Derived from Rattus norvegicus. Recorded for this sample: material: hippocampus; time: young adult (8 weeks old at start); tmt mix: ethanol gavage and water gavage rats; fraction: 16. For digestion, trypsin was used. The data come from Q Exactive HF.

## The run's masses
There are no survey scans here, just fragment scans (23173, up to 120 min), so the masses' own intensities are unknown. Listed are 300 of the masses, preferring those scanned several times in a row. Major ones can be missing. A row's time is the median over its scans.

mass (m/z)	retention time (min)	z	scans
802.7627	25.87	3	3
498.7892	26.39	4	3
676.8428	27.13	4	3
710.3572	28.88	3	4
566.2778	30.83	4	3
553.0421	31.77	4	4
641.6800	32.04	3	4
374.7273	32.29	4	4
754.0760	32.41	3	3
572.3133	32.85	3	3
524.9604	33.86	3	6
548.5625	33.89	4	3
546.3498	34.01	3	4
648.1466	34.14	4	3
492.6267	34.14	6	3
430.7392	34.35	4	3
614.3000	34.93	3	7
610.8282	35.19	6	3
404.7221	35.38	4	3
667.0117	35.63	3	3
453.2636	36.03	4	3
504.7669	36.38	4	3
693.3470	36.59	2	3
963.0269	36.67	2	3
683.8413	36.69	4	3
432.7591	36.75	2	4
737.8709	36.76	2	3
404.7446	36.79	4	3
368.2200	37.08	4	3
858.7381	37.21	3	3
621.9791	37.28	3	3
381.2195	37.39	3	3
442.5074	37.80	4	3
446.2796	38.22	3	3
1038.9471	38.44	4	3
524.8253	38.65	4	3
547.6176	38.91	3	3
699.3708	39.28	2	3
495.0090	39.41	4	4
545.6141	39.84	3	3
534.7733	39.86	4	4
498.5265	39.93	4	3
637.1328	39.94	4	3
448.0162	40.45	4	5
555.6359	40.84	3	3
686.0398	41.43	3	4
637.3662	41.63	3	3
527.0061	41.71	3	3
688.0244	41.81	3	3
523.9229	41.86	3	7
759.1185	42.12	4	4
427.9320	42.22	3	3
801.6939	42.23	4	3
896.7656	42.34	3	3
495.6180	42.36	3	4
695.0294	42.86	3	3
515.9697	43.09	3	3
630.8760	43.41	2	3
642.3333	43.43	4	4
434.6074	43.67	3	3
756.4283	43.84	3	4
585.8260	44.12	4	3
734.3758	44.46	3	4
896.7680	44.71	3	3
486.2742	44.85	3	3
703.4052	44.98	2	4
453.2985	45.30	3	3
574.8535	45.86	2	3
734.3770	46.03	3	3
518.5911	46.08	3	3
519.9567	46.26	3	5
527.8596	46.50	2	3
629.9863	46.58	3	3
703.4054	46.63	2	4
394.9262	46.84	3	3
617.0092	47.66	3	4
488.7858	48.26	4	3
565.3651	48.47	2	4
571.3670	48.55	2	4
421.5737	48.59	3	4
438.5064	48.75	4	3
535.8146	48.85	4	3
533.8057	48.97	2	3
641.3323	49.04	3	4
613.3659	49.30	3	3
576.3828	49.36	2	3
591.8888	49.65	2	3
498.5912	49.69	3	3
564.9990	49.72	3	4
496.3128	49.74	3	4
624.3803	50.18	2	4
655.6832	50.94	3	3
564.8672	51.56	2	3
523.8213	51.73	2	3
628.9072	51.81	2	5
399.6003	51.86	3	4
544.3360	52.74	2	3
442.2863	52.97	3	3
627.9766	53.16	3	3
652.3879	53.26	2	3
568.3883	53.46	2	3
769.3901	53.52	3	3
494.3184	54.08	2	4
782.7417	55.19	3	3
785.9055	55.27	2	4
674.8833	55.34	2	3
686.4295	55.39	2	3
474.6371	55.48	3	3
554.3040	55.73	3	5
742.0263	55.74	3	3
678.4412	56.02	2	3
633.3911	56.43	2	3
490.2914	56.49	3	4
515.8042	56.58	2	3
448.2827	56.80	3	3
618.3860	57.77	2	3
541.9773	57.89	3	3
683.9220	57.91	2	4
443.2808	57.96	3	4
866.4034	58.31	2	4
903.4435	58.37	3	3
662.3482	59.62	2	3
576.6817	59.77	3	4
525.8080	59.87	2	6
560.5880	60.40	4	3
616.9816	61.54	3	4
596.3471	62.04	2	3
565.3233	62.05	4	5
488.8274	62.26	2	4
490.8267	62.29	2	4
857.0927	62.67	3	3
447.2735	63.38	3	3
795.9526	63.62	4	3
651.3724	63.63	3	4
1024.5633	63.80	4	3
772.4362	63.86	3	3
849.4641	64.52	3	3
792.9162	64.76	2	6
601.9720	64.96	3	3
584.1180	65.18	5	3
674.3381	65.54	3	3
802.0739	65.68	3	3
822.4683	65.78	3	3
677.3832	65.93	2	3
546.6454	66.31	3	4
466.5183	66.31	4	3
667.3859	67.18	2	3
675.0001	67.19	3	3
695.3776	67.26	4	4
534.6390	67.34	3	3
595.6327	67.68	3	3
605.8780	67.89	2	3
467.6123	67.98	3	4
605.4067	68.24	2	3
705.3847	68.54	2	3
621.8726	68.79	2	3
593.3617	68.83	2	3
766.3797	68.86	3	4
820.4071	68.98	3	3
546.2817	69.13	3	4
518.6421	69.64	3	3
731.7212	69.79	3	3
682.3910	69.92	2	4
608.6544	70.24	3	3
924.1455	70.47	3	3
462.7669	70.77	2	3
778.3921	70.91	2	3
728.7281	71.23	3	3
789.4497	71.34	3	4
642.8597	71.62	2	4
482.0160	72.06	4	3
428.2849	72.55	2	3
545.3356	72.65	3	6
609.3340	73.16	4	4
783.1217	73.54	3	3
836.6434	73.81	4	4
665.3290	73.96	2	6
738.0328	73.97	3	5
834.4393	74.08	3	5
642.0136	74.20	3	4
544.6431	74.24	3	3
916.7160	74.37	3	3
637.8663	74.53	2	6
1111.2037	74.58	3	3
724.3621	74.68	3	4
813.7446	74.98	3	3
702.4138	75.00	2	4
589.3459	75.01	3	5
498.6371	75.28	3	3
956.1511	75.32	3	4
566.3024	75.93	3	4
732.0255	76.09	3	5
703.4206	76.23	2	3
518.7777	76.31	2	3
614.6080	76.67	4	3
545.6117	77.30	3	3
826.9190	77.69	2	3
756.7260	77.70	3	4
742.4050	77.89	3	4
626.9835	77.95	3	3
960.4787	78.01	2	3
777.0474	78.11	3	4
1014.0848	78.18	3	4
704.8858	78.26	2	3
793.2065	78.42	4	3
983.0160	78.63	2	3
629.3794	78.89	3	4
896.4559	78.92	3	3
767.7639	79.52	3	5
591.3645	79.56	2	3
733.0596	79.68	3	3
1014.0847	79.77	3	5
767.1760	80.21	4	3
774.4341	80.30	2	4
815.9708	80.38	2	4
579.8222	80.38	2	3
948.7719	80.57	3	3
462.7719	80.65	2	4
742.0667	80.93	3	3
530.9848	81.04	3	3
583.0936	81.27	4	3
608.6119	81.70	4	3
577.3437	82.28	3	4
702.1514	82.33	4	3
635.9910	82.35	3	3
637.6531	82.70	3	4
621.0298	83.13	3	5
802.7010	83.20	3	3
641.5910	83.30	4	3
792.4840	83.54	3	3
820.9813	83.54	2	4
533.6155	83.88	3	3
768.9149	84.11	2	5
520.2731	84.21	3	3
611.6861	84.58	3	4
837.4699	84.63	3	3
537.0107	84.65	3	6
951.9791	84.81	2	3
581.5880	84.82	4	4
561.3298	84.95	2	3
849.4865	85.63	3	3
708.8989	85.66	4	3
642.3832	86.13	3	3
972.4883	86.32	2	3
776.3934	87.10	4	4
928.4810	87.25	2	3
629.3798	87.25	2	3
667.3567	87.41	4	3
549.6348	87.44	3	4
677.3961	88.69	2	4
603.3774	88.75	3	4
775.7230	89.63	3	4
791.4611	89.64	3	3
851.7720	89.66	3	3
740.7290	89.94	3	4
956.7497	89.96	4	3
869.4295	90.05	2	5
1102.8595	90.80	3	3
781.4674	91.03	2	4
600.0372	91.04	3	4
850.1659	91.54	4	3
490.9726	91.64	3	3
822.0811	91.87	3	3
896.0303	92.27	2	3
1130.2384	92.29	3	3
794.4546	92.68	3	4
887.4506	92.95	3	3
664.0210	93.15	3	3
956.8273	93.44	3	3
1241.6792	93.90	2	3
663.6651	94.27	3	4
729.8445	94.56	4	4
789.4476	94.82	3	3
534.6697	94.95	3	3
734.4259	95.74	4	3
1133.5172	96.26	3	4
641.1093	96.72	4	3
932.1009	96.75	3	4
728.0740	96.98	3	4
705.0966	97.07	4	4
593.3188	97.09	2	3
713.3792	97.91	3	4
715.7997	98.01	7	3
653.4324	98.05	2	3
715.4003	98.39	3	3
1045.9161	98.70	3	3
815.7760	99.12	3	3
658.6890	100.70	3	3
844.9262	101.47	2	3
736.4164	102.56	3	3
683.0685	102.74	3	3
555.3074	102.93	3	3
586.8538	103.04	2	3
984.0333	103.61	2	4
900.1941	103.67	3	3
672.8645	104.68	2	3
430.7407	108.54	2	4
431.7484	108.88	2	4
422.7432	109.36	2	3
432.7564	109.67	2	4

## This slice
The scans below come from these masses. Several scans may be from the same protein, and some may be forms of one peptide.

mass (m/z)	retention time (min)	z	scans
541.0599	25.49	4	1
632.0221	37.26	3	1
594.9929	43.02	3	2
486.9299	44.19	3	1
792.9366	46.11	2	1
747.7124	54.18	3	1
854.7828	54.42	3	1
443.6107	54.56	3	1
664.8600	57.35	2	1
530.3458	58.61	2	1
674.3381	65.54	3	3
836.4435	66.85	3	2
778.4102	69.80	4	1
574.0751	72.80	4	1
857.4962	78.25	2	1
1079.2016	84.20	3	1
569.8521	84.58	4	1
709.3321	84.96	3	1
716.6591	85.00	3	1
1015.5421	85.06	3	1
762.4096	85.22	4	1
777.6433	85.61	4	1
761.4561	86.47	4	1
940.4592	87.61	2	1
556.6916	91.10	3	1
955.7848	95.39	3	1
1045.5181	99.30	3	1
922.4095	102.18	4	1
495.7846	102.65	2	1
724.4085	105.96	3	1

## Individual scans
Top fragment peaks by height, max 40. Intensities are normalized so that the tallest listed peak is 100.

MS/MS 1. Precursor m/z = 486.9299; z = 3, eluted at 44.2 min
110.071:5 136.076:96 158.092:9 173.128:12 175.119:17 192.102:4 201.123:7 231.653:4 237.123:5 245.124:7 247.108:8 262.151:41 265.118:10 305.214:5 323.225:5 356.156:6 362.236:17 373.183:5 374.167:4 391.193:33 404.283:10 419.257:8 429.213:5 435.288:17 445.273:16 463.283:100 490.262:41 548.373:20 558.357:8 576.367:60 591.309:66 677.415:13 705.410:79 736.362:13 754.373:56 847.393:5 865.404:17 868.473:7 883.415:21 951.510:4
Best match: [+304.2071]-GTIEYTVESR
Confidence: 99%
Source protein: Oxidation resistance protein 1 (Oxr1, Q4V8B0)
Fragment ions: 136.08 = Y immonium, 158.09 = y1-NH3, 173.13 = TV-CO internal, 175.12 = y1, 201.12 = TV internal, 237.12 = y4-NH3 2+, 245.12 = y2-NH3, 247.11 = YT-H2O internal, 262.15 = y2, 265.12 = YT internal, 305.21 = tag ion, 362.24 = b1, 373.18 = y3-H2O, 374.17 = y3-NH3, 391.19 = y3, 435.29 = a2, 445.27 = b2-H2O, 463.28 = b2, 490.26 = y4, 548.37 = a3, 558.36 = b3-H2O, 576.37 = b3, 591.31 = y5, 677.42 = a4, 705.41 = b4, 736.36 = y6-H2O, 754.37 = y6, 865.40 = y7-H2O, 868.47 = b5, 883.42 = y7, 951.51 = b6-H2O

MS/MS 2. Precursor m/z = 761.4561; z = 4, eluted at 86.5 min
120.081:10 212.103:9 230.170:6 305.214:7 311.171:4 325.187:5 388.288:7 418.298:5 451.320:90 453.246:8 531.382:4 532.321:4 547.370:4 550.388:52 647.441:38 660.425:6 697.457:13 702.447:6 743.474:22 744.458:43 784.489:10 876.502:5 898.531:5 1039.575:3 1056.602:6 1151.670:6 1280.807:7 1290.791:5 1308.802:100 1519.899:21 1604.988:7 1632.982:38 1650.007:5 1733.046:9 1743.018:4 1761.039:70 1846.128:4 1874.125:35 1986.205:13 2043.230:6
Best match: [+304.2071]-LLESEK[+304.2071]PNLQILGTNSFVK[+304.2071]
Confidence: 99%
Source protein: EFR3 homolog B (Efr3b, A0A8I5ZM57)
Fragment ions: 120.08 = F immonium, 212.10 = PN internal, 305.21 = tag ion, 325.19 = PNL internal, 418.30 = b1, 451.32 = y1, 453.25 = PNLQ internal, 531.38 = b2, 550.39 = y2, 660.43 = b3, 697.46 = y3, 784.49 = y4, 876.50 = b5, 898.53 = y5, 1039.58 = y7-NH3, 1056.60 = y7, 1151.67 = y8-H2O, 1280.81 = a6, 1290.79 = b6-H2O, 1308.80 = b6, 1519.90 = b8, 1604.99 = a9, 1632.98 = b9, 1733.05 = a10, 1743.02 = b10-H2O, 1761.04 = b10, 1846.13 = a11, 1874.13 = b11

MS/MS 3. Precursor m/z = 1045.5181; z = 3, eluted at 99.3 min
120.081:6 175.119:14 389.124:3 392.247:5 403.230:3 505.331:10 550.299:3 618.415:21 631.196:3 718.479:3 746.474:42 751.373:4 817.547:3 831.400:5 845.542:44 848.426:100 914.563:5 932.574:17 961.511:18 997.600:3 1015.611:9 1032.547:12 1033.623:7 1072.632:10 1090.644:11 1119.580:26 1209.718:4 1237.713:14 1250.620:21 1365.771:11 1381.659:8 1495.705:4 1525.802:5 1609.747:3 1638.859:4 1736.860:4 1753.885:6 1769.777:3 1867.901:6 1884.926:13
Best match: [+304.2071]-SLLQVSTGFQC[+57.0215]NNMMSALPSNFLDR
Confidence: 99%
Source protein: EFR3 homolog B (Efr3b, A0A8I5ZM57)
Fragment ions: 120.08 = F immonium, 175.12 = y1, 389.12 = C[+57.0215]NN internal, 392.25 = b1, 403.23 = y3, 505.33 = b2, 550.30 = y4, 618.42 = b3, 718.48 = a4, 746.47 = b4, 751.37 = y6, 817.55 = a5, 831.40 = y7-NH3, 845.54 = b5, 848.43 = y7, 914.56 = b6-H2O, 932.57 = b6, 961.51 = y8, 1015.61 = b7-H2O, 1032.55 = y9, 1033.62 = b7, 1072.63 = b8-H2O, 1090.64 = b8, 1119.58 = y10, 1209.72 = a9, 1237.71 = b9, 1250.62 = y11, 1365.77 = b10, 1381.66 = y12, 1495.71 = y13, 1525.80 = b11, 1609.75 = y14, 1736.86 = b13-NH3, 1753.89 = b13, 1769.78 = y15, 1867.90 = b14-NH3, 1884.93 = b14

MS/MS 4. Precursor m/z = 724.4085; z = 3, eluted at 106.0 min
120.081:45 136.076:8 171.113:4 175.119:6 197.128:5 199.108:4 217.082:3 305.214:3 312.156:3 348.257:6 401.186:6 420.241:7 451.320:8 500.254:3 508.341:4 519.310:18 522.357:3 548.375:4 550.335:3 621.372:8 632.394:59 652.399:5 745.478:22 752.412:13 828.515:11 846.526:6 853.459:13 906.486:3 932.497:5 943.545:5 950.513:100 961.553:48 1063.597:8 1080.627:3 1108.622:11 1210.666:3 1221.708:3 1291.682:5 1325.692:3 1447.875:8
Best match: [+304.2071]-DVLLTDFLPTMAVYIR
Confidence: 99%
Source protein: Dehydrogenase/reductase SDR family member 7B (Dhrs7b, Q5RJY4)
Fragment ions: 120.08 = F immonium, 136.08 = Y immonium, 171.11 = AV internal, 175.12 = y1, 199.11 = PT internal, 217.08 = TD internal, 305.21 = tag ion, 401.19 = PTMA internal, 420.24 = b1, 500.25 = PTMAV internal, 519.31 = b2, 550.34 = y4, 621.37 = y5, 632.39 = b3, 745.48 = b4, 752.41 = y6, 828.52 = b5-H2O, 846.53 = b5, 853.46 = y7, 932.50 = y8-H2O, 943.55 = b6-H2O, 950.51 = y8, 961.55 = b6, 1063.60 = y9, 1080.63 = a7, 1108.62 = b7, 1210.67 = y10, 1221.71 = b8, 1325.69 = y11

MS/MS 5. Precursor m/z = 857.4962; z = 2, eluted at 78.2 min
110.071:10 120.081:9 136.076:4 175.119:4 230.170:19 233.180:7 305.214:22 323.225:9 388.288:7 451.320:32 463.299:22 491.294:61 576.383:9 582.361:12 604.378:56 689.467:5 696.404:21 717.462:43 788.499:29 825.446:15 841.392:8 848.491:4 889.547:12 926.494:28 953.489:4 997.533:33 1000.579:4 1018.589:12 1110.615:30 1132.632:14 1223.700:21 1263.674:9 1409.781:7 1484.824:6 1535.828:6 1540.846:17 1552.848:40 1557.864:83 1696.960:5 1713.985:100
Best match: [+304.2071]-WIIATENMK[+304.2071]
Confidence: 99%
Source protein: Large ribosomal subunit protein uL2m (Mrpl2, Q498T4)
Fragment ions: 305.21 = tag ion, 451.32 = y1, 463.30 = a1, 491.29 = b1, 576.38 = a2, 582.36 = y2, 604.38 = b2, 689.47 = a3, 696.40 = y3, 717.46 = b3, 788.50 = b4, 825.45 = y4, 848.49 = p-H2O 2+, 889.55 = b5, 926.49 = y5, 997.53 = y6, 1000.58 = b6-H2O, 1018.59 = b6, 1110.62 = y7, 1132.63 = b7, 1223.70 = y8, 1263.67 = b8, 1713.99 = p

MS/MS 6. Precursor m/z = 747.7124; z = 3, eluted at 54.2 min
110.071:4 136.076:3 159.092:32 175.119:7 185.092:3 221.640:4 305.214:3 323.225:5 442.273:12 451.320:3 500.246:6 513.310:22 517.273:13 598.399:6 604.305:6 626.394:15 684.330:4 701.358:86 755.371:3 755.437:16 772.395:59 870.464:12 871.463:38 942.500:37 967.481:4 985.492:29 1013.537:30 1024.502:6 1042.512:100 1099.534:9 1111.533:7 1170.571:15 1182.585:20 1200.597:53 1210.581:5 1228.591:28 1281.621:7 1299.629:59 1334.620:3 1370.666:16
Best match: [+304.2071]-HALEDDGWAAVAPSPSSAR
Confidence: 99%
Source protein: CDC42 effector protein (Rho GTPase binding) 4 (Predicted), isoform CRA_a (Cdc42ep4, A0A8I5Y758)
Fragment ions: 110.07 = H immonium, 159.09 = W immonium, 175.12 = y1, 185.09 = PS internal, 221.64 = b1 2+, 305.21 = tag ion, 442.27 = b1, 500.25 = y5-NH3, 513.31 = b2, 517.27 = y5, 598.40 = a3, 604.31 = y6, 626.39 = b3, 684.33 = y7-NH3, 701.36 = y7, 755.37 = y8-NH3, 755.44 = b4, 772.40 = y8, 870.46 = b5, 871.46 = y9, 942.50 = y10, 967.48 = b6-H2O, 985.49 = b6, 1013.54 = y11, 1024.50 = b7-H2O, 1042.51 = b7, 1182.59 = y12-NH3, 1200.60 = a8, 1210.58 = b8-H2O, 1228.59 = b8, 1281.62 = b9-H2O, 1299.63 = b9, 1370.67 = b10

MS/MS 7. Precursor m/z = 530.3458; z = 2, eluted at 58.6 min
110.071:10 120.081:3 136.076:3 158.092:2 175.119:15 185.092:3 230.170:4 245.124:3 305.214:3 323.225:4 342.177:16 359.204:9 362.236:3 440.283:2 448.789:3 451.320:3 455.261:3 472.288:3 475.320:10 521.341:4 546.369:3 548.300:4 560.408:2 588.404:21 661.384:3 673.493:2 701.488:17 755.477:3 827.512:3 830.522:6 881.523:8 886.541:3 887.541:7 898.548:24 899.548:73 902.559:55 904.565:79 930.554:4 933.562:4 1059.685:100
Best match: [+304.2071]-GLLLPSR
Confidence: 99%
Source protein: Tubulin-specific chaperone D (rCG_35584, A6HLP7)
Fragment ions: 158.09 = y1-NH3, 175.12 = y1, 245.12 = y2-NH3, 305.21 = tag ion, 342.18 = y3-NH3, 359.20 = y3, 362.24 = b1, 455.26 = y4-NH3, 472.29 = y4, 475.32 = b2, 521.34 = p-H2O 2+, 560.41 = a3, 588.40 = b3, 673.49 = a4, 701.49 = b4, 1059.69 = p

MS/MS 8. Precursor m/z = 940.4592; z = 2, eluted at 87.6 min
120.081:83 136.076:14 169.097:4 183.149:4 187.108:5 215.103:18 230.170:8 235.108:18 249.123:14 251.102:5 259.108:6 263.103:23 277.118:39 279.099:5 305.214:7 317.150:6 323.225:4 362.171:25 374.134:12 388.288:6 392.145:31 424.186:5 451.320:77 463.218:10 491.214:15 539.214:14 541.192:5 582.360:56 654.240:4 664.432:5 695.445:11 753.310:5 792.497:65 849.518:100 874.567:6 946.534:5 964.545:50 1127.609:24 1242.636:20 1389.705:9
Best match: VDFEFDYDGPLMK[+304.2071]
Confidence: 99%
Source protein: 4-aminobutyrate aminotransferase, mitochondrial (Abat, P50554)
Fragment ions: 120.08 = F immonium, 136.08 = Y immonium, 187.11 = a2, 215.10 = b2, 235.11 = DF-CO internal, 249.12 = FE-CO internal, 251.10 = DY-CO internal, 259.11 = FE-H2O internal, 263.10 = DF internal, 277.12 = FE internal, 279.10 = DY internal, 305.21 = tag ion, 362.17 = b3, 374.13 = DFE-H2O internal, 392.15 = DFE internal, 424.19 = FEF internal, 451.32 = y1, 463.22 = a4, 491.21 = b4, 539.21 = DFEF internal, 541.19 = FDYD internal, 582.36 = y2, 695.45 = y3, 753.31 = b6, 792.50 = y4, 849.52 = y5, 946.53 = y6-H2O, 964.55 = y6, 1127.61 = y7, 1242.64 = y8, 1389.71 = y9

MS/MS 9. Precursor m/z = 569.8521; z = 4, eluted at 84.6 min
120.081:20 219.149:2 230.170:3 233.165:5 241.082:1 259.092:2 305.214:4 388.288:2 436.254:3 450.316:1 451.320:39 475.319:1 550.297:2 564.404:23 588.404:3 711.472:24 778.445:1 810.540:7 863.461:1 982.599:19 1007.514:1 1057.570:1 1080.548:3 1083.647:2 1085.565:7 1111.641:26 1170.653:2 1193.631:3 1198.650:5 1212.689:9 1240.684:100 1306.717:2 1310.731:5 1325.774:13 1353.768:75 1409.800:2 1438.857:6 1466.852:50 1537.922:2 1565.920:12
Best match: [+304.2071]-MNK[+304.2071]EEILVFIK[+304.2071]
Confidence: 99%
Source protein: Geranylgeranyl transferase type-2 subunit beta (Rabggtb, Q08603)
Fragment ions: 120.08 = F immonium, 241.08 = EE-H2O internal, 259.09 = EE internal, 305.21 = tag ion, 436.25 = b1, 451.32 = y1, 550.30 = b2, 564.40 = y2, 711.47 = y3, 810.54 = y4, 982.60 = b3, 1083.65 = a4, 1111.64 = b4, 1212.69 = a5, 1240.68 = b5, 1325.77 = a6, 1353.77 = b6, 1438.86 = a7, 1466.85 = b7, 1537.92 = a8, 1565.92 = b8

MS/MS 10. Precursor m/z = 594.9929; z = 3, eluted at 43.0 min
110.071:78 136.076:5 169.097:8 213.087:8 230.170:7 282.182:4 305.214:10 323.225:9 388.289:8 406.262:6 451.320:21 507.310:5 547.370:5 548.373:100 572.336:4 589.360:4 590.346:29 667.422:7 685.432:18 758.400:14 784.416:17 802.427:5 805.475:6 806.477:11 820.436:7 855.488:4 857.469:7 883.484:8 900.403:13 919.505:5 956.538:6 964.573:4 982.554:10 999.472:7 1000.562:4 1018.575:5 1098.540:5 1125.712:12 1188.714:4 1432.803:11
Best match: [+304.2071]-TTT[+79.9663]PDVVHPK[+304.2071]
Confidence: 98%
Source protein: Oxidation resistance protein 1 (Oxr1, Q4V8B0)
Fragment ions: 110.07 = H immonium, 213.09 = PD internal, 305.21 = tag ion, 406.26 = b1, 451.32 = y1, 507.31 = b2, 548.37 = y2, 590.35 = b3-H3PO4, 667.42 = y3-H2O, 685.43 = y3, 802.43 = b5-H3PO4, 900.40 = b5, 999.47 = b6, 1000.56 = b7-H3PO4, 1098.54 = b7

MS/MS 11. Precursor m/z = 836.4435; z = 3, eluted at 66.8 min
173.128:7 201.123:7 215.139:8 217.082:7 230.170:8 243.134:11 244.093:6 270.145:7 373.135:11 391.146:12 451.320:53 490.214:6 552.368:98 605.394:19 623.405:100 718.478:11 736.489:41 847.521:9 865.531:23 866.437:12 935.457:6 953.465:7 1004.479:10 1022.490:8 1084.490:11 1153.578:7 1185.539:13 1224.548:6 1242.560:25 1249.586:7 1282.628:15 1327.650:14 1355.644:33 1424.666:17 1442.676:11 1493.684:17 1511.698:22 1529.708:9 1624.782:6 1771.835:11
Best match: SSSEVGALSHETGLSSLEIATK[+304.2071]
Confidence: 99%
Source protein: Oxidation resistance protein 1 (Oxr1, Q4V8B0)
Fragment ions: 173.13 = LS-CO internal, 201.12 = LS internal, 215.14 = LE-CO internal, 217.08 = SE internal, 243.13 = LE internal, 244.09 = b3-H2O, 373.14 = b4-H2O, 391.15 = b4, 451.32 = y1, 490.21 = b5, 552.37 = y2, 605.39 = y3-H2O, 623.41 = y3, 718.48 = y4-H2O, 736.49 = y4, 847.52 = y5-H2O, 865.53 = y5, 1084.49 = b11, 1185.54 = b12, 1224.55 = b13-H2O, 1242.56 = b13, 1327.65 = a14, 1355.64 = b14, 1424.67 = b15-H2O, 1442.68 = b15, 1511.70 = b16-H2O, 1529.71 = b16, 1624.78 = b17-H2O, 1771.84 = b18

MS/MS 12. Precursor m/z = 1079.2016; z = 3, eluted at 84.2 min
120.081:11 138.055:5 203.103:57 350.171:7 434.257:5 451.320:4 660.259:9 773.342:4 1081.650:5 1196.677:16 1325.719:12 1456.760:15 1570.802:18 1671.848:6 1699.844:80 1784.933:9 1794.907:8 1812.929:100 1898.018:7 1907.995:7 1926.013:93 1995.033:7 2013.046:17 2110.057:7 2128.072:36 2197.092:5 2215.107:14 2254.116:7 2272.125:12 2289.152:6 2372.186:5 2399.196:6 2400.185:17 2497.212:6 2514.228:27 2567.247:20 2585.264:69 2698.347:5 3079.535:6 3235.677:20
Best match: [+304.2071]-ESK[+304.2071]QN[+0.9840]EMNELISDSGQNAITSFPS
Confidence: 98%
Source protein: Gap junction protein (Gjb6, A6KHB2)
Fragment ions: 120.08 = F immonium, 203.10 = y2, 350.17 = y3, 434.26 = b1, 1081.65 = b4, 1196.68 = b5, 1325.72 = b6, 1456.76 = b7, 1570.80 = b8, 1671.85 = a9, 1699.84 = b9, 1784.93 = a10, 1794.91 = b10-H2O, 1812.93 = b10, 1898.02 = a11, 1908.00 = b11-H2O, 1926.01 = b11, 1995.03 = b12-H2O, 2013.05 = b12, 2110.06 = b13-H2O, 2128.07 = b13, 2197.09 = b14-H2O, 2215.11 = b14, 2254.12 = b15-H2O, 2272.13 = b15, 2372.19 = a16, 2400.19 = b16, 2497.21 = b17-NH3, 2514.23 = b17, 2567.25 = b18-H2O, 2585.26 = b18, 2698.35 = b19

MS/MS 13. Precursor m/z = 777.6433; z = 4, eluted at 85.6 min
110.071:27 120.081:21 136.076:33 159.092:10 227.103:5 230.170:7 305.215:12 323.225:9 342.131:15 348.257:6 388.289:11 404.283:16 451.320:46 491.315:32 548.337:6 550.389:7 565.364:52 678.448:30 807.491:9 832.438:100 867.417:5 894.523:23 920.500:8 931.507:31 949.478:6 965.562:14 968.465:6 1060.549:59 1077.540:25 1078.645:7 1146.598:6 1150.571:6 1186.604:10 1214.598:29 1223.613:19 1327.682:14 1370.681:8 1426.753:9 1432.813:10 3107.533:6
Best match: [+304.2071]-VSPEDVEYFNC[+57.0215]QQELASELNK[+304.2071]
Confidence: 99%
Source protein: Chromodomain helicase DNA binding protein 2 (Chd2, A0A0G2KA92)
Fragment ions: 120.08 = F immonium, 136.08 = Y immonium, 227.10 = PE internal, 305.22 = tag ion, 342.13 = PED internal, 404.28 = b1, 451.32 = y1, 491.32 = b2, 548.34 = y2-NH3, 565.36 = y2, 678.45 = y3, 807.49 = y4, 832.44 = b5, 894.52 = y5, 931.51 = b6, 965.56 = y6, 1060.55 = b7, 1078.65 = y7, 1223.61 = b8, 1370.68 = b9, 3107.53 = p

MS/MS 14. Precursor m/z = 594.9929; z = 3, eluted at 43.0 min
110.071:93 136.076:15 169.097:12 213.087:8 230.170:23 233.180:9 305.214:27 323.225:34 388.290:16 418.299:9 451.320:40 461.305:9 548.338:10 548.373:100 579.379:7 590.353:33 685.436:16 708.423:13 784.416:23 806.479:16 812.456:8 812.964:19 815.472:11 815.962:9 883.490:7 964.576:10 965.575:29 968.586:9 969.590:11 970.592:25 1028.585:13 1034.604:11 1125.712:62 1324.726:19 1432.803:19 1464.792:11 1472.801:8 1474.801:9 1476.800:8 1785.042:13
Best match: [+304.2071]-TTT[+79.9663]PDVVHPK[+304.2071]
Confidence: 40%
Competing matches: [+304.2071]-TT[+79.9663]TPDVVHPK[+304.2071] (15%); [+304.2071]-T[+79.9663]TTPDVVHPK[+304.2071] (5%)
Too few site-determining ions to place the modification firmly.
Source protein: Oxidation resistance protein 1 (Oxr1, Q4V8B0), if the peptide is right
Fragment ions for the first candidate: 110.07 = H immonium, 305.21 = tag ion, 451.32 = y1, 548.34 = y7 2+, 548.37 = y2, 590.35 = b3-H3PO4, 685.44 = y3

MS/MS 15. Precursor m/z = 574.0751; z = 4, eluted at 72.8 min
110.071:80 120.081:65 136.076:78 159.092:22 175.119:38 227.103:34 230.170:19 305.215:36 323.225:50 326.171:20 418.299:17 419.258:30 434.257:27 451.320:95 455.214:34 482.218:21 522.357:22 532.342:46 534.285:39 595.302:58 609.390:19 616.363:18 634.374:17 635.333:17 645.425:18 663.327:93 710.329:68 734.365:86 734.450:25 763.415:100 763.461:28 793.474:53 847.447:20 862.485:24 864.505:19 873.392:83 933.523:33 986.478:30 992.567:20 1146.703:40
Best match: [+304.2071]-EVTEVAPEVEIPSSAK[+304.2071]
Confidence: 99%
Source protein: Microtubule-associated protein (Map2, A0A8I6GHK9)
Fragment ions: 305.22 = tag ion, 326.17 = PEV internal, 434.26 = b1, 451.32 = y1, 455.21 = PEVE internal, 522.36 = y2, 609.39 = y3, 616.36 = b3-H2O, 634.37 = b3, 763.42 = b4, 793.47 = y5, 862.49 = b5, 933.52 = b6

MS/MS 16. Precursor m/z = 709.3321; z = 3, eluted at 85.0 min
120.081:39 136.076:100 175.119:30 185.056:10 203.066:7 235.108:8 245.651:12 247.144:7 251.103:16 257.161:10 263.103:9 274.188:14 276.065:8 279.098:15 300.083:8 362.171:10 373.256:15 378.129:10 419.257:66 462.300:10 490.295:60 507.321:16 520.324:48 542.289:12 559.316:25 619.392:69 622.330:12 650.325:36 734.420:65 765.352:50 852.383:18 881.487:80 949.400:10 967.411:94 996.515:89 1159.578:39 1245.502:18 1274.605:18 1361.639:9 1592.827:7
Best match: [+304.2071]-NAC[+57.0215]DSDYDFDVFVVR
Confidence: 99%
Source protein: NADH dehydrogenase [ubiquinone] flavoprotein 1, mitochondrial (Ndufv1, A0A8I6ALF5)
Fragment ions: 120.08 = F immonium, 136.08 = Y immonium, 175.12 = y1, 185.06 = DS-H2O internal, 203.07 = DS internal, 235.11 = DF-CO internal, 247.14 = VF internal, 251.10 = DY-CO internal, 257.16 = y2-NH3, 263.10 = DF internal, 274.19 = y2, 276.07 = C[+57.0215]D internal, 279.10 = DY internal, 362.17 = FDV internal, 373.26 = y3, 378.13 = DFD internal, 419.26 = b1, 462.30 = a2, 490.30 = b2, 520.32 = y4, 619.39 = y5, 622.33 = a3, 650.33 = b3, 734.42 = y6, 765.35 = b4, 852.38 = b5, 881.49 = y7, 949.40 = b6-H2O, 967.41 = b6, 996.52 = y8, 1159.58 = y9, 1245.50 = b8, 1274.61 = y10, 1361.64 = y11

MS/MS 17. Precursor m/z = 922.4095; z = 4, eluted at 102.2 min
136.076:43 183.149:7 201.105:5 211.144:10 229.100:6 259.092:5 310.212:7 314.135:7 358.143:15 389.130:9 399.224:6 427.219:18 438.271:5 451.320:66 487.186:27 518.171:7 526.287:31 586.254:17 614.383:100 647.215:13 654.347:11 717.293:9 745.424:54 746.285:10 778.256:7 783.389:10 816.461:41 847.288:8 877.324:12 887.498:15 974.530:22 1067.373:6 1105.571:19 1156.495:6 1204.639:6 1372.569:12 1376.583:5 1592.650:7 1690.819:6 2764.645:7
Best match: TDPLVQENGC[+57.0215]EEYGIMC[+57.0215]PMEEVMSAAMYK[+304.2071]
Confidence: 99%
Source protein: Oxidation resistance protein 1 (Oxr1, Q4V8B0)
Fragment ions: 136.08 = Y immonium, 183.15 = PL-CO internal, 201.11 = PM-CO internal, 211.14 = PL internal, 229.10 = PM internal, 259.09 = EE internal, 310.21 = PLV internal, 314.14 = b3, 358.14 = PME internal, 389.13 = MC[+57.0215]P internal, 399.22 = a4, 427.22 = b4, 438.27 = PLVQ internal, 451.32 = y1, 487.19 = PMEE internal, 518.17 = C[+57.0215]PME internal, 526.29 = b5, 586.25 = PMEEV internal, 614.38 = y2, 654.35 = b6, 717.29 = PMEEVM internal, 745.42 = y3, 783.39 = b7, 816.46 = y4, 887.50 = y5, 974.53 = y6, 1105.57 = y7, 1204.64 = y8, 1372.57 = b12, 1592.65 = b14, 1690.82 = y12

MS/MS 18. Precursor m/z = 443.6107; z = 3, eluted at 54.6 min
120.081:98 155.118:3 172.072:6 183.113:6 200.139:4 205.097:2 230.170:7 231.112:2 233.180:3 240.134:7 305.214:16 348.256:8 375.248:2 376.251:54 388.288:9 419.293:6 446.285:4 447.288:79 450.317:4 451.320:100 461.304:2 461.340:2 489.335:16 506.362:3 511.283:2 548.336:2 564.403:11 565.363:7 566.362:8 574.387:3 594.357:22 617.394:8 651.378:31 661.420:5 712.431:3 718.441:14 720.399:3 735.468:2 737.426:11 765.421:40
Best match: [+304.2071]-AAFGNIK[+304.2071]
Confidence: 99%
Source protein: EFR3 homolog B (Efr3b, A0A8I5ZM57)
Fragment ions: 120.08 = F immonium, 172.07 = GN internal, 205.10 = FG internal, 305.21 = tag ion, 348.26 = a1, 376.25 = b1, 419.29 = a2, 447.29 = b2, 451.32 = y1, 564.40 = y2, 566.36 = a3, 594.36 = b3, 651.38 = b4, 661.42 = y3-NH3, 718.44 = y4-NH3, 735.47 = y4, 737.43 = a5, 765.42 = b5

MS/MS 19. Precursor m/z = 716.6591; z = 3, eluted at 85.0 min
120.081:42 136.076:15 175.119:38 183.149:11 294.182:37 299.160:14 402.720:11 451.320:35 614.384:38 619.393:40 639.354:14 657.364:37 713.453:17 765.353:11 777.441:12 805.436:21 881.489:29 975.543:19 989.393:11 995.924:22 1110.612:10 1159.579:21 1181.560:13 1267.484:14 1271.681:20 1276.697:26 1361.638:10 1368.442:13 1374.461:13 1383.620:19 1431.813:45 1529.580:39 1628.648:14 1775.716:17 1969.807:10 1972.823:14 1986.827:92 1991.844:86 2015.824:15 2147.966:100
Against scan 16, the neutral mass is about 21.98 Da heavier. Recurring here: that scan's b4, y1, y5, y7 and y9. Shifted by that mass: scan 16's b6 to 989.39, b8 to 1267.48, y11 to 1383.62.
Best match: [+304.2071]-NAC[+57.0215]DSDYDFDVFVVR with a sodium ion in place of a proton (+21.982 Da); the site is not settled
Confidence: 90%
Source protein: NADH dehydrogenase [ubiquinone] flavoprotein 1, mitochondrial (Ndufv1, A0A8I6ALF5)
Fragment ions: 120.08 = F immonium, 136.08 = Y immonium, 175.12 = y1, 619.39 = y5, 765.35 = b4, 881.49 = y7, 989.39 = b6, 1159.58 = y9, 1267.48 = b8, 1383.62 = y11, 1529.58 = b10, 1628.65 = b11, 1775.72 = b12, 2147.97 = p

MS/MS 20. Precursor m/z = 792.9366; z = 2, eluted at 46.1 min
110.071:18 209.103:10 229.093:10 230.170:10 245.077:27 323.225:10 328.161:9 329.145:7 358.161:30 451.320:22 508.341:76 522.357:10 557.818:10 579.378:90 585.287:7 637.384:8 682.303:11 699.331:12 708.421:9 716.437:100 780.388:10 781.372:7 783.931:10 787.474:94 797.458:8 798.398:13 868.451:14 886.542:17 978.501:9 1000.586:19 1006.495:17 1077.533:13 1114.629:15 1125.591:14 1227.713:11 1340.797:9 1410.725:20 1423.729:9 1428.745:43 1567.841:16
Best match: EDLLNNVAHAGK[+304.2071]
Confidence: 99%
Source protein: 4-aminobutyrate aminotransferase, mitochondrial (Abat, P50554)
Fragment ions: 110.07 = H immonium, 209.10 = AH internal, 229.09 = NN internal, 245.08 = b2, 328.16 = NNV internal, 358.16 = b3, 451.32 = y1, 508.34 = y2, 557.82 = y8 2+, 579.38 = y3, 585.29 = b5, 682.30 = b6-NH3, 699.33 = b6, 716.44 = y4, 780.39 = b7-H2O, 781.37 = b7-NH3, 783.93 = p-H2O 2+, 787.47 = y5, 798.40 = b7, 886.54 = y6, 978.50 = a9, 1000.59 = y7, 1006.50 = b9, 1077.53 = b10, 1114.63 = y8, 1227.71 = y9, 1340.80 = y10

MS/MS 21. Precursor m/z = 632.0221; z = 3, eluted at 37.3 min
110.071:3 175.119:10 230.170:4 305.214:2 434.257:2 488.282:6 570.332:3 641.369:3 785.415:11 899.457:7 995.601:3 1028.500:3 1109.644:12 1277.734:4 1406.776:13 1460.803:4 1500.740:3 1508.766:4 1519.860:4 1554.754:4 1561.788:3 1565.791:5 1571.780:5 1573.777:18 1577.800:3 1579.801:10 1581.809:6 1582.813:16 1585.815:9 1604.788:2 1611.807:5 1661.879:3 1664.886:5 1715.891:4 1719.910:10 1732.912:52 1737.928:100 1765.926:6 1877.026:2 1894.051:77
Best match: [+304.2071]-EK[+304.2071]ENPAELAER
Confidence: 99%
Source protein: EFR3 homolog B (Efr3b, A0A8I5ZM57)
Fragment ions: 175.12 = y1, 305.21 = tag ion, 434.26 = b1, 488.28 = y4, 785.42 = y7, 899.46 = y8, 995.60 = b3, 1028.50 = y9, 1109.64 = b4, 1277.73 = b6, 1406.78 = b7, 1460.80 = y10, 1519.86 = b8, 1894.05 = p

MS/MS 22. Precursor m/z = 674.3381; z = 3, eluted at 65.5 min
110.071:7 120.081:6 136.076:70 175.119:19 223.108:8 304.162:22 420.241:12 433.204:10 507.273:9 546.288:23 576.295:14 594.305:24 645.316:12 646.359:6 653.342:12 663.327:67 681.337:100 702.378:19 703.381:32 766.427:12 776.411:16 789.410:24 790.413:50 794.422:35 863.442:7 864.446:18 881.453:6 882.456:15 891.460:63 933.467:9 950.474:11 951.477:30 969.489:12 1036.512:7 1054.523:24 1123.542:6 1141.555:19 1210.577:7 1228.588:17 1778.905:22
Best match: [+304.2071]-DSSSLSSYTSGVLEER
Confidence: 99%
Source protein: CDC42 effector protein (Rho GTPase binding) 4 (Predicted), isoform CRA_a (Cdc42ep4, A0A8I5Y758)
Fragment ions: 136.08 = Y immonium, 175.12 = y1, 304.16 = y2, 420.24 = b1, 433.20 = y3, 507.27 = b2, 546.29 = y4, 576.30 = b3-H2O, 594.31 = b3, 653.34 = a4, 663.33 = b4-H2O, 681.34 = b4, 702.38 = y6, 766.43 = a5, 776.41 = b5-H2O, 789.41 = y7, 794.42 = b5, 863.44 = b6-H2O, 881.45 = b6, 950.47 = b7-H2O

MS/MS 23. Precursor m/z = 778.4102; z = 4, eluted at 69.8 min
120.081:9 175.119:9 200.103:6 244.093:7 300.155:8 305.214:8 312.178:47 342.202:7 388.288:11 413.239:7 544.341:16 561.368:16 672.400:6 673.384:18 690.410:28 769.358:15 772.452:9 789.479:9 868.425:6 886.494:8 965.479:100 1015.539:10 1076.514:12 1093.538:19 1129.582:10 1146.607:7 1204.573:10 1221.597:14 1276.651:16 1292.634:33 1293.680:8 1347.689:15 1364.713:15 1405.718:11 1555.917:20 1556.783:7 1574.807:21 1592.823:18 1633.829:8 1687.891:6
Best match: QK[+304.2071]EVNENFAIDLIAQQPVNEVDHR
Confidence: 99%
Source protein: NADH dehydrogenase [ubiquinone] iron-sulfur protein 6, mitochondrial (Ndufs6, M0RAX2)
Fragment ions: 120.08 = F immonium, 175.12 = y1, 200.10 = AQ internal, 244.09 = NE internal, 300.16 = AID internal, 305.21 = tag ion, 312.18 = y2, 342.20 = IDL internal, 413.24 = AIDL internal, 544.34 = b2-NH3, 561.37 = b2, 672.40 = b3-H2O, 673.38 = b3-NH3, 690.41 = b3, 769.36 = y6, 772.45 = b4-NH3, 789.48 = b4, 868.43 = y7, 886.49 = b5-NH3, 965.48 = y8, 1015.54 = b6-NH3, 1076.51 = y9-NH3, 1093.54 = y9, 1129.58 = b7-NH3, 1146.61 = b7, 1204.57 = y10-NH3, 1221.60 = y10, 1276.65 = b8-NH3, 1292.63 = y11, 1293.68 = b8, 1347.69 = b9-NH3, 1364.71 = b9, 1405.72 = y12, 1574.81 = b11-H2O, 1592.82 = b11, 1633.83 = y14, 1687.89 = b12-H2O

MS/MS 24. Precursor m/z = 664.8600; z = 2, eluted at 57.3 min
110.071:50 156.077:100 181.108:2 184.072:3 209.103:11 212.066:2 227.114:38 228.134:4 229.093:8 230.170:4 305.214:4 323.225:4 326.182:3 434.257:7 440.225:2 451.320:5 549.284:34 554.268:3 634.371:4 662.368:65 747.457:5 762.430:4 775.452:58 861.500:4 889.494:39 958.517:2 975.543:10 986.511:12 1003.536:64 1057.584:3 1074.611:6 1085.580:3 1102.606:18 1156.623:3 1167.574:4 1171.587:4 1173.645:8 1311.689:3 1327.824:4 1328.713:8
Best match: [+304.2071]-EDLLNNVAH
Confidence: 99%
Source protein: 4-aminobutyrate aminotransferase, mitochondrial (Abat, P50554)
Fragment ions: 110.07 = H immonium, 156.08 = y1, 209.10 = y2-H2O, 227.11 = y2, 228.13 = LN internal, 229.09 = NN internal, 305.21 = tag ion, 326.18 = y3, 434.26 = b1, 440.23 = y4, 549.28 = b2, 554.27 = y5, 634.37 = a3, 662.37 = b3, 747.46 = a4, 775.45 = b4, 861.50 = a5, 889.49 = b5, 975.54 = a6, 986.51 = b6-NH3, 1003.54 = b6, 1074.61 = a7, 1085.58 = b7-NH3, 1102.61 = b7, 1156.62 = b8-NH3, 1173.65 = b8, 1328.71 = p

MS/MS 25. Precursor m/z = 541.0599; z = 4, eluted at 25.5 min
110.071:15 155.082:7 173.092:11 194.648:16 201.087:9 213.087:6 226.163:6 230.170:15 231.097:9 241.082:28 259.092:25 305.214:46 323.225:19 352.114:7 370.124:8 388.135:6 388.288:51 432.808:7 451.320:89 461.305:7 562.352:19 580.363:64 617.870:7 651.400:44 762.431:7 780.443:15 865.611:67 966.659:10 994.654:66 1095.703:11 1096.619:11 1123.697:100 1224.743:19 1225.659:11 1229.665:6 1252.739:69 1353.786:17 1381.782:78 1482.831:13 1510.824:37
Best match: K[+304.2071]K[+304.2071]EEEEEAEK[+304.2071]
Confidence: 95%
Source protein: Electroneutral sodium bicarbonate exchanger 1 (Slc4a8, Q6RVG2)
Fragment ions: 173.09 = EA-CO internal, 201.09 = EA internal, 226.16 = y1 2+, 231.10 = EE-CO internal, 241.08 = EE-H2O internal, 259.09 = EE internal, 305.21 = tag ion, 370.12 = EEE-H2O internal, 388.14 = EEE internal, 451.32 = y1, 562.35 = b4 2+, 580.36 = y2, 617.87 = b5-H2O 2+, 651.40 = y3, 762.43 = y4-H2O, 780.44 = y4, 865.61 = b2, 966.66 = a3, 994.65 = b3, 1095.70 = a4, 1123.70 = b4, 1224.74 = a5, 1252.74 = b5, 1353.79 = a6, 1381.78 = b6, 1482.83 = a7, 1510.82 = b7

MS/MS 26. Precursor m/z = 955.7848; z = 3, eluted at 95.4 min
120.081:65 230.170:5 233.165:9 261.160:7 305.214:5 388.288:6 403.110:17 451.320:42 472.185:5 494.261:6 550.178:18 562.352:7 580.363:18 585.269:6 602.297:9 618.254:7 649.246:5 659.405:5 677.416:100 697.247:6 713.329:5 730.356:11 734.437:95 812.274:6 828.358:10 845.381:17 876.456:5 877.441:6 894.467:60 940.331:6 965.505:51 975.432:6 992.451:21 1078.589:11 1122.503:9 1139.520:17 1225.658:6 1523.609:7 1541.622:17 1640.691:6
Best match: QVTC[+57.0215]LQDFFGDDDVFIAC[+57.0215]GPEK[+304.2071]
Confidence: 99%
Source protein: Serine/threonine-protein kinase DCLK2 (Dclk2, Q5MPA9)
Fragment ions: 120.08 = F immonium, 233.17 = FI-CO internal, 261.16 = FI internal, 305.21 = tag ion, 403.11 = GDDD internal, 451.32 = y1, 472.19 = b4-NH3, 562.35 = y2-H2O, 580.36 = y2, 585.27 = b5-NH3, 602.30 = b5, 659.41 = y3-H2O, 677.42 = y3, 713.33 = b6-NH3, 730.36 = b6, 734.44 = y4, 828.36 = b7-NH3, 845.38 = b7, 876.46 = y5-H2O, 877.44 = y5-NH3, 894.47 = y5, 965.51 = y6, 975.43 = b8-NH3, 992.45 = b8, 1078.59 = y7, 1122.50 = b9-NH3, 1139.52 = b9, 1225.66 = y8, 1523.61 = b13-H2O, 1541.62 = b13, 1640.69 = b14

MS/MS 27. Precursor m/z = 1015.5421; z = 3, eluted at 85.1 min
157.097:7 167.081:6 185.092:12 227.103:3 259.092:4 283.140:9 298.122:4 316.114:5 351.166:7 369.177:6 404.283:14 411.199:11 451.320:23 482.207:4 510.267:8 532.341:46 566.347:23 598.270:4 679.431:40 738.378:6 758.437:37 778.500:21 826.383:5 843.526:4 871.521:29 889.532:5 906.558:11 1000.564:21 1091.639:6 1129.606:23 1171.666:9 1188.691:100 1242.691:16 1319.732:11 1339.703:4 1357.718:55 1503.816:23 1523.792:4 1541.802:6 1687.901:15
Best match: [+304.2071]-VQPEIEELDPSPSMPGQQVLDK[+304.2071]
Confidence: 99%
Source protein: Synaptotagmin-5 (Syt5, P47861)
Fragment ions: 157.10 = PS-CO internal, 167.08 = PS-H2O internal, 185.09 = PS internal, 227.10 = PE internal, 259.09 = EE internal, 283.14 = PGQ internal, 369.18 = PSPS internal, 404.28 = b1, 411.20 = PGQQ internal, 451.32 = y1, 510.27 = PGQQV internal, 532.34 = b2, 566.35 = y2, 598.27 = PEIEE internal, 679.43 = y3, 758.44 = b4, 778.50 = y4, 843.53 = a5, 871.52 = b5, 889.53 = y5-NH3, 906.56 = y5, 1000.56 = b6, 1091.64 = y7, 1129.61 = b7, 1171.67 = y8-NH3, 1188.69 = y8, 1242.69 = b8, 1319.73 = y9, 1339.70 = b9-H2O, 1357.72 = b9, 1503.82 = y11, 1523.79 = b11-H2O, 1541.80 = b11, 1687.90 = y13

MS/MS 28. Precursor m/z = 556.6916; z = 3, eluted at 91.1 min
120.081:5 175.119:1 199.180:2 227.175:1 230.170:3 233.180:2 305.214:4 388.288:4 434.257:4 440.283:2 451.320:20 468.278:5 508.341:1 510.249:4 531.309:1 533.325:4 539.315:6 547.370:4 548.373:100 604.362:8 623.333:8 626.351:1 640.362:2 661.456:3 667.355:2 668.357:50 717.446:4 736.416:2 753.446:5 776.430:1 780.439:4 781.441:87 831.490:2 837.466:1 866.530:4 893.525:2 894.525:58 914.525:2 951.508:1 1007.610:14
Best match: [+304.2071]-YAELLLIPK[+304.2071]
Confidence: 99%
Source protein: HECT and RLD domain containing E3 ubiquitin protein ligase family member 1 (Herc1, A0A0G2JTT6)
Fragment ions: 199.18 = LL-CO internal, 227.18 = LL internal, 305.21 = tag ion, 440.28 = a1, 451.32 = y1, 468.28 = b1, 539.32 = b2, 548.37 = y2, 640.36 = a3, 661.46 = y3, 668.36 = b3, 753.45 = a4, 781.44 = b4, 866.53 = a5, 894.53 = b5, 1007.61 = b6

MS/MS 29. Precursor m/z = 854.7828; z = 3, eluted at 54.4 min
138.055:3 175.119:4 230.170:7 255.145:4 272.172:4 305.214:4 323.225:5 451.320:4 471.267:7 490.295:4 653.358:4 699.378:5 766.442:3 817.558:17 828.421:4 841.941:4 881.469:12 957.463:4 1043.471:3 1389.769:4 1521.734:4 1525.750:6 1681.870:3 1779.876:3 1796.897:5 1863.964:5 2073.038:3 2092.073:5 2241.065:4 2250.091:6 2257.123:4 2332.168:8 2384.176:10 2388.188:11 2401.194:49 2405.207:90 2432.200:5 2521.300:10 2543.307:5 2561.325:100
Best match: [+304.2071]-GQYLDYEK[+304.2071]EEVEAQPR
Confidence: 99%
Source protein: Voltage-dependent N-type calcium channel subunit alpha-1B (Cacna1b, Q02294)
Fragment ions: 175.12 = y1, 255.15 = y2-NH3, 272.17 = y2, 305.21 = tag ion, 471.27 = y4, 490.30 = b2, 653.36 = b3, 699.38 = y6, 766.44 = b4, 828.42 = y7, 881.47 = b5, 957.46 = y8, 1389.77 = y9, 1681.87 = y11, 1779.88 = y12-NH3, 1796.90 = y12, 1863.96 = b10, 2073.04 = y14, 2092.07 = b12

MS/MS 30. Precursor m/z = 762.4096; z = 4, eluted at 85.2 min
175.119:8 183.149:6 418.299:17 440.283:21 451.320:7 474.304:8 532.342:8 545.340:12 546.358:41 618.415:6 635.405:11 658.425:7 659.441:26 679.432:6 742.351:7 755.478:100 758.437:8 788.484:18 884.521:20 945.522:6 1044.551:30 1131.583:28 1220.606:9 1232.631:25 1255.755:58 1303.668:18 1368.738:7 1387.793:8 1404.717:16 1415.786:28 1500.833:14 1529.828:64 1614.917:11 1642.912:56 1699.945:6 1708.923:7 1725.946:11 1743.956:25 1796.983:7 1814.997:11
Best match: [+304.2071]-VQPEIEELDPSPSMPGQQVLDK[+304.2071] via the M+2 peak
Confidence: 50%
Competing matches: [+304.2071]-LQSDVLATGPANNNRWVSRSTTAQR (10%)
More than one peptide fits the precursor and some of the fragments.
Source protein: Synaptotagmin-5 (Syt5, P47861), if the peptide is right
Fragment ions for the first candidate: 451.32 = y1, 532.34 = b2, 679.43 = y3, 758.44 = b4

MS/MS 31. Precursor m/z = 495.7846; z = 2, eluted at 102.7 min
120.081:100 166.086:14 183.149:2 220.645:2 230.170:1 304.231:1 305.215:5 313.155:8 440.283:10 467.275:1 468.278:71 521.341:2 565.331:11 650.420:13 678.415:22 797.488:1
Best match: unknown

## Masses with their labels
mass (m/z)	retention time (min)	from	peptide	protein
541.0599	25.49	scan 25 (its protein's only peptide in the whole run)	K[+304.2071]K[+304.2071]EEEEEAEK[+304.2071]	Slc4a8 (rests on one peptide)
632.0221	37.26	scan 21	[+304.2071]-EK[+304.2071]ENPAELAER	Efr3b
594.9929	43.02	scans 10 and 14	[+304.2071]-TTT[+79.9663]PDVVHPK[+304.2071]	Oxr1
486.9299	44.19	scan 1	[+304.2071]-GTIEYTVESR	Oxr1
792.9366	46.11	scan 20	EDLLNNVAHAGK[+304.2071]	Abat
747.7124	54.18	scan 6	[+304.2071]-HALEDDGWAAVAPSPSSAR	Cdc42ep4
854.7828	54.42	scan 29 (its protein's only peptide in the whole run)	[+304.2071]-GQYLDYEK[+304.2071]EEVEAQPR	Cacna1b (rests on one peptide)
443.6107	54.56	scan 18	[+304.2071]-AAFGNIK[+304.2071]	Efr3b
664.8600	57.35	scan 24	[+304.2071]-EDLLNNVAH	Abat
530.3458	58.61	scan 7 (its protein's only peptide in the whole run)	[+304.2071]-GLLLPSR	Tubulin-specific chaperone D (A6HLP7) (rests on one peptide)
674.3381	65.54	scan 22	[+304.2071]-DSSSLSSYTSGVLEER	Cdc42ep4
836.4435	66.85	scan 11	SSSEVGALSHETGLSSLEIATK[+304.2071]	Oxr1
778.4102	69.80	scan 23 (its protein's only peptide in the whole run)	QK[+304.2071]EVNENFAIDLIAQQPVNEVDHR	Ndufs6 (rests on one peptide)
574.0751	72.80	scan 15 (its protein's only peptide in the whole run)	[+304.2071]-EVTEVAPEVEIPSSAK[+304.2071]	Map2 (rests on one peptide)
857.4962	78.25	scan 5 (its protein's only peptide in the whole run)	[+304.2071]-WIIATENMK[+304.2071]	Mrpl2 (rests on one peptide)
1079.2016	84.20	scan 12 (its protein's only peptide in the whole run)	[+304.2071]-ESK[+304.2071]QN[+0.9840]EMNELISDSGQNAITSFPS	Gjb6 (rests on one peptide)
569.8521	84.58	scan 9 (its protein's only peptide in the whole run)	[+304.2071]-MNK[+304.2071]EEILVFIK[+304.2071]	Rabggtb (rests on one peptide)
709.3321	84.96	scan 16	[+304.2071]-NAC[+57.0215]DSDYDFDVFVVR	Ndufv1
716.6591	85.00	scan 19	[+304.2071]-NAC[+57.0215]DSDYDFDVFVVR with a sodium ion in place of a proton (+21.982 Da); the site is not settled	Ndufv1
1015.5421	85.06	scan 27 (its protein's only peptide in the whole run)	[+304.2071]-VQPEIEELDPSPSMPGQQVLDK[+304.2071]	Syt5 (rests on one peptide)
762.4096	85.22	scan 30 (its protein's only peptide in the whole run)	[+304.2071]-VQPEIEELDPSPSMPGQQVLDK[+304.2071] via the M+2 peak (only a guess)	Syt5, if the peptide is right (rests on one peptide)
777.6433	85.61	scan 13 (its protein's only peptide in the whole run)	[+304.2071]-VSPEDVEYFNC[+57.0215]QQELASELNK[+304.2071]	Chd2 (rests on one peptide)
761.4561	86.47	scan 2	[+304.2071]-LLESEK[+304.2071]PNLQILGTNSFVK[+304.2071]	Efr3b
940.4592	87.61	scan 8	VDFEFDYDGPLMK[+304.2071]	Abat
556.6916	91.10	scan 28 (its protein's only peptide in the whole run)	[+304.2071]-YAELLLIPK[+304.2071]	Herc1 (rests on one peptide)
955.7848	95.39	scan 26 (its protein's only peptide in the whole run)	QVTC[+57.0215]LQDFFGDDDVFIAC[+57.0215]GPEK[+304.2071]	Dclk2 (rests on one peptide)
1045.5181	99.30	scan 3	[+304.2071]-SLLQVSTGFQC[+57.0215]NNMMSALPSNFLDR	Efr3b
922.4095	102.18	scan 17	TDPLVQENGC[+57.0215]EEYGIMC[+57.0215]PMEEVMSAAMYK[+304.2071]	Oxr1
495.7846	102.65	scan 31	unknown	-
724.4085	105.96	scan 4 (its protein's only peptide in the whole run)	[+304.2071]-DVLLTDFLPTMAVYIR	Dhrs7b (rests on one peptide)

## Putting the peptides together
- Scans 1, 10, 11 and 17: 4 peptides of Oxidation resistance protein 1 (Oxr1, Q4V8B0). These scans cover residues 89-98, 167-176, 240-268 and 394-415 of its 839 residues. Scan 14 may belong here too.
- Scans 2, 3, 18 and 21: 4 peptides of EFR3 homolog B (Efr3b, A0A8I5ZM57). These scans cover residues 106-124, 224-234, 243-249 and 434-458 of its 817 residues.
- Scans 6 and 22: 2 peptides of CDC42 effector protein (Rho GTPase binding) 4 (Predicted), isoform CRA_a (Cdc42ep4, A0A8I5Y758). These scans cover residues 273-291 and 300-315 of its 350 residues.
- Scans 8, 20 and 24: 3 peptides of 4-aminobutyrate aminotransferase, mitochondrial (Abat, P50554). These scans cover residues 35-47 and 402-413 of its 500 residues.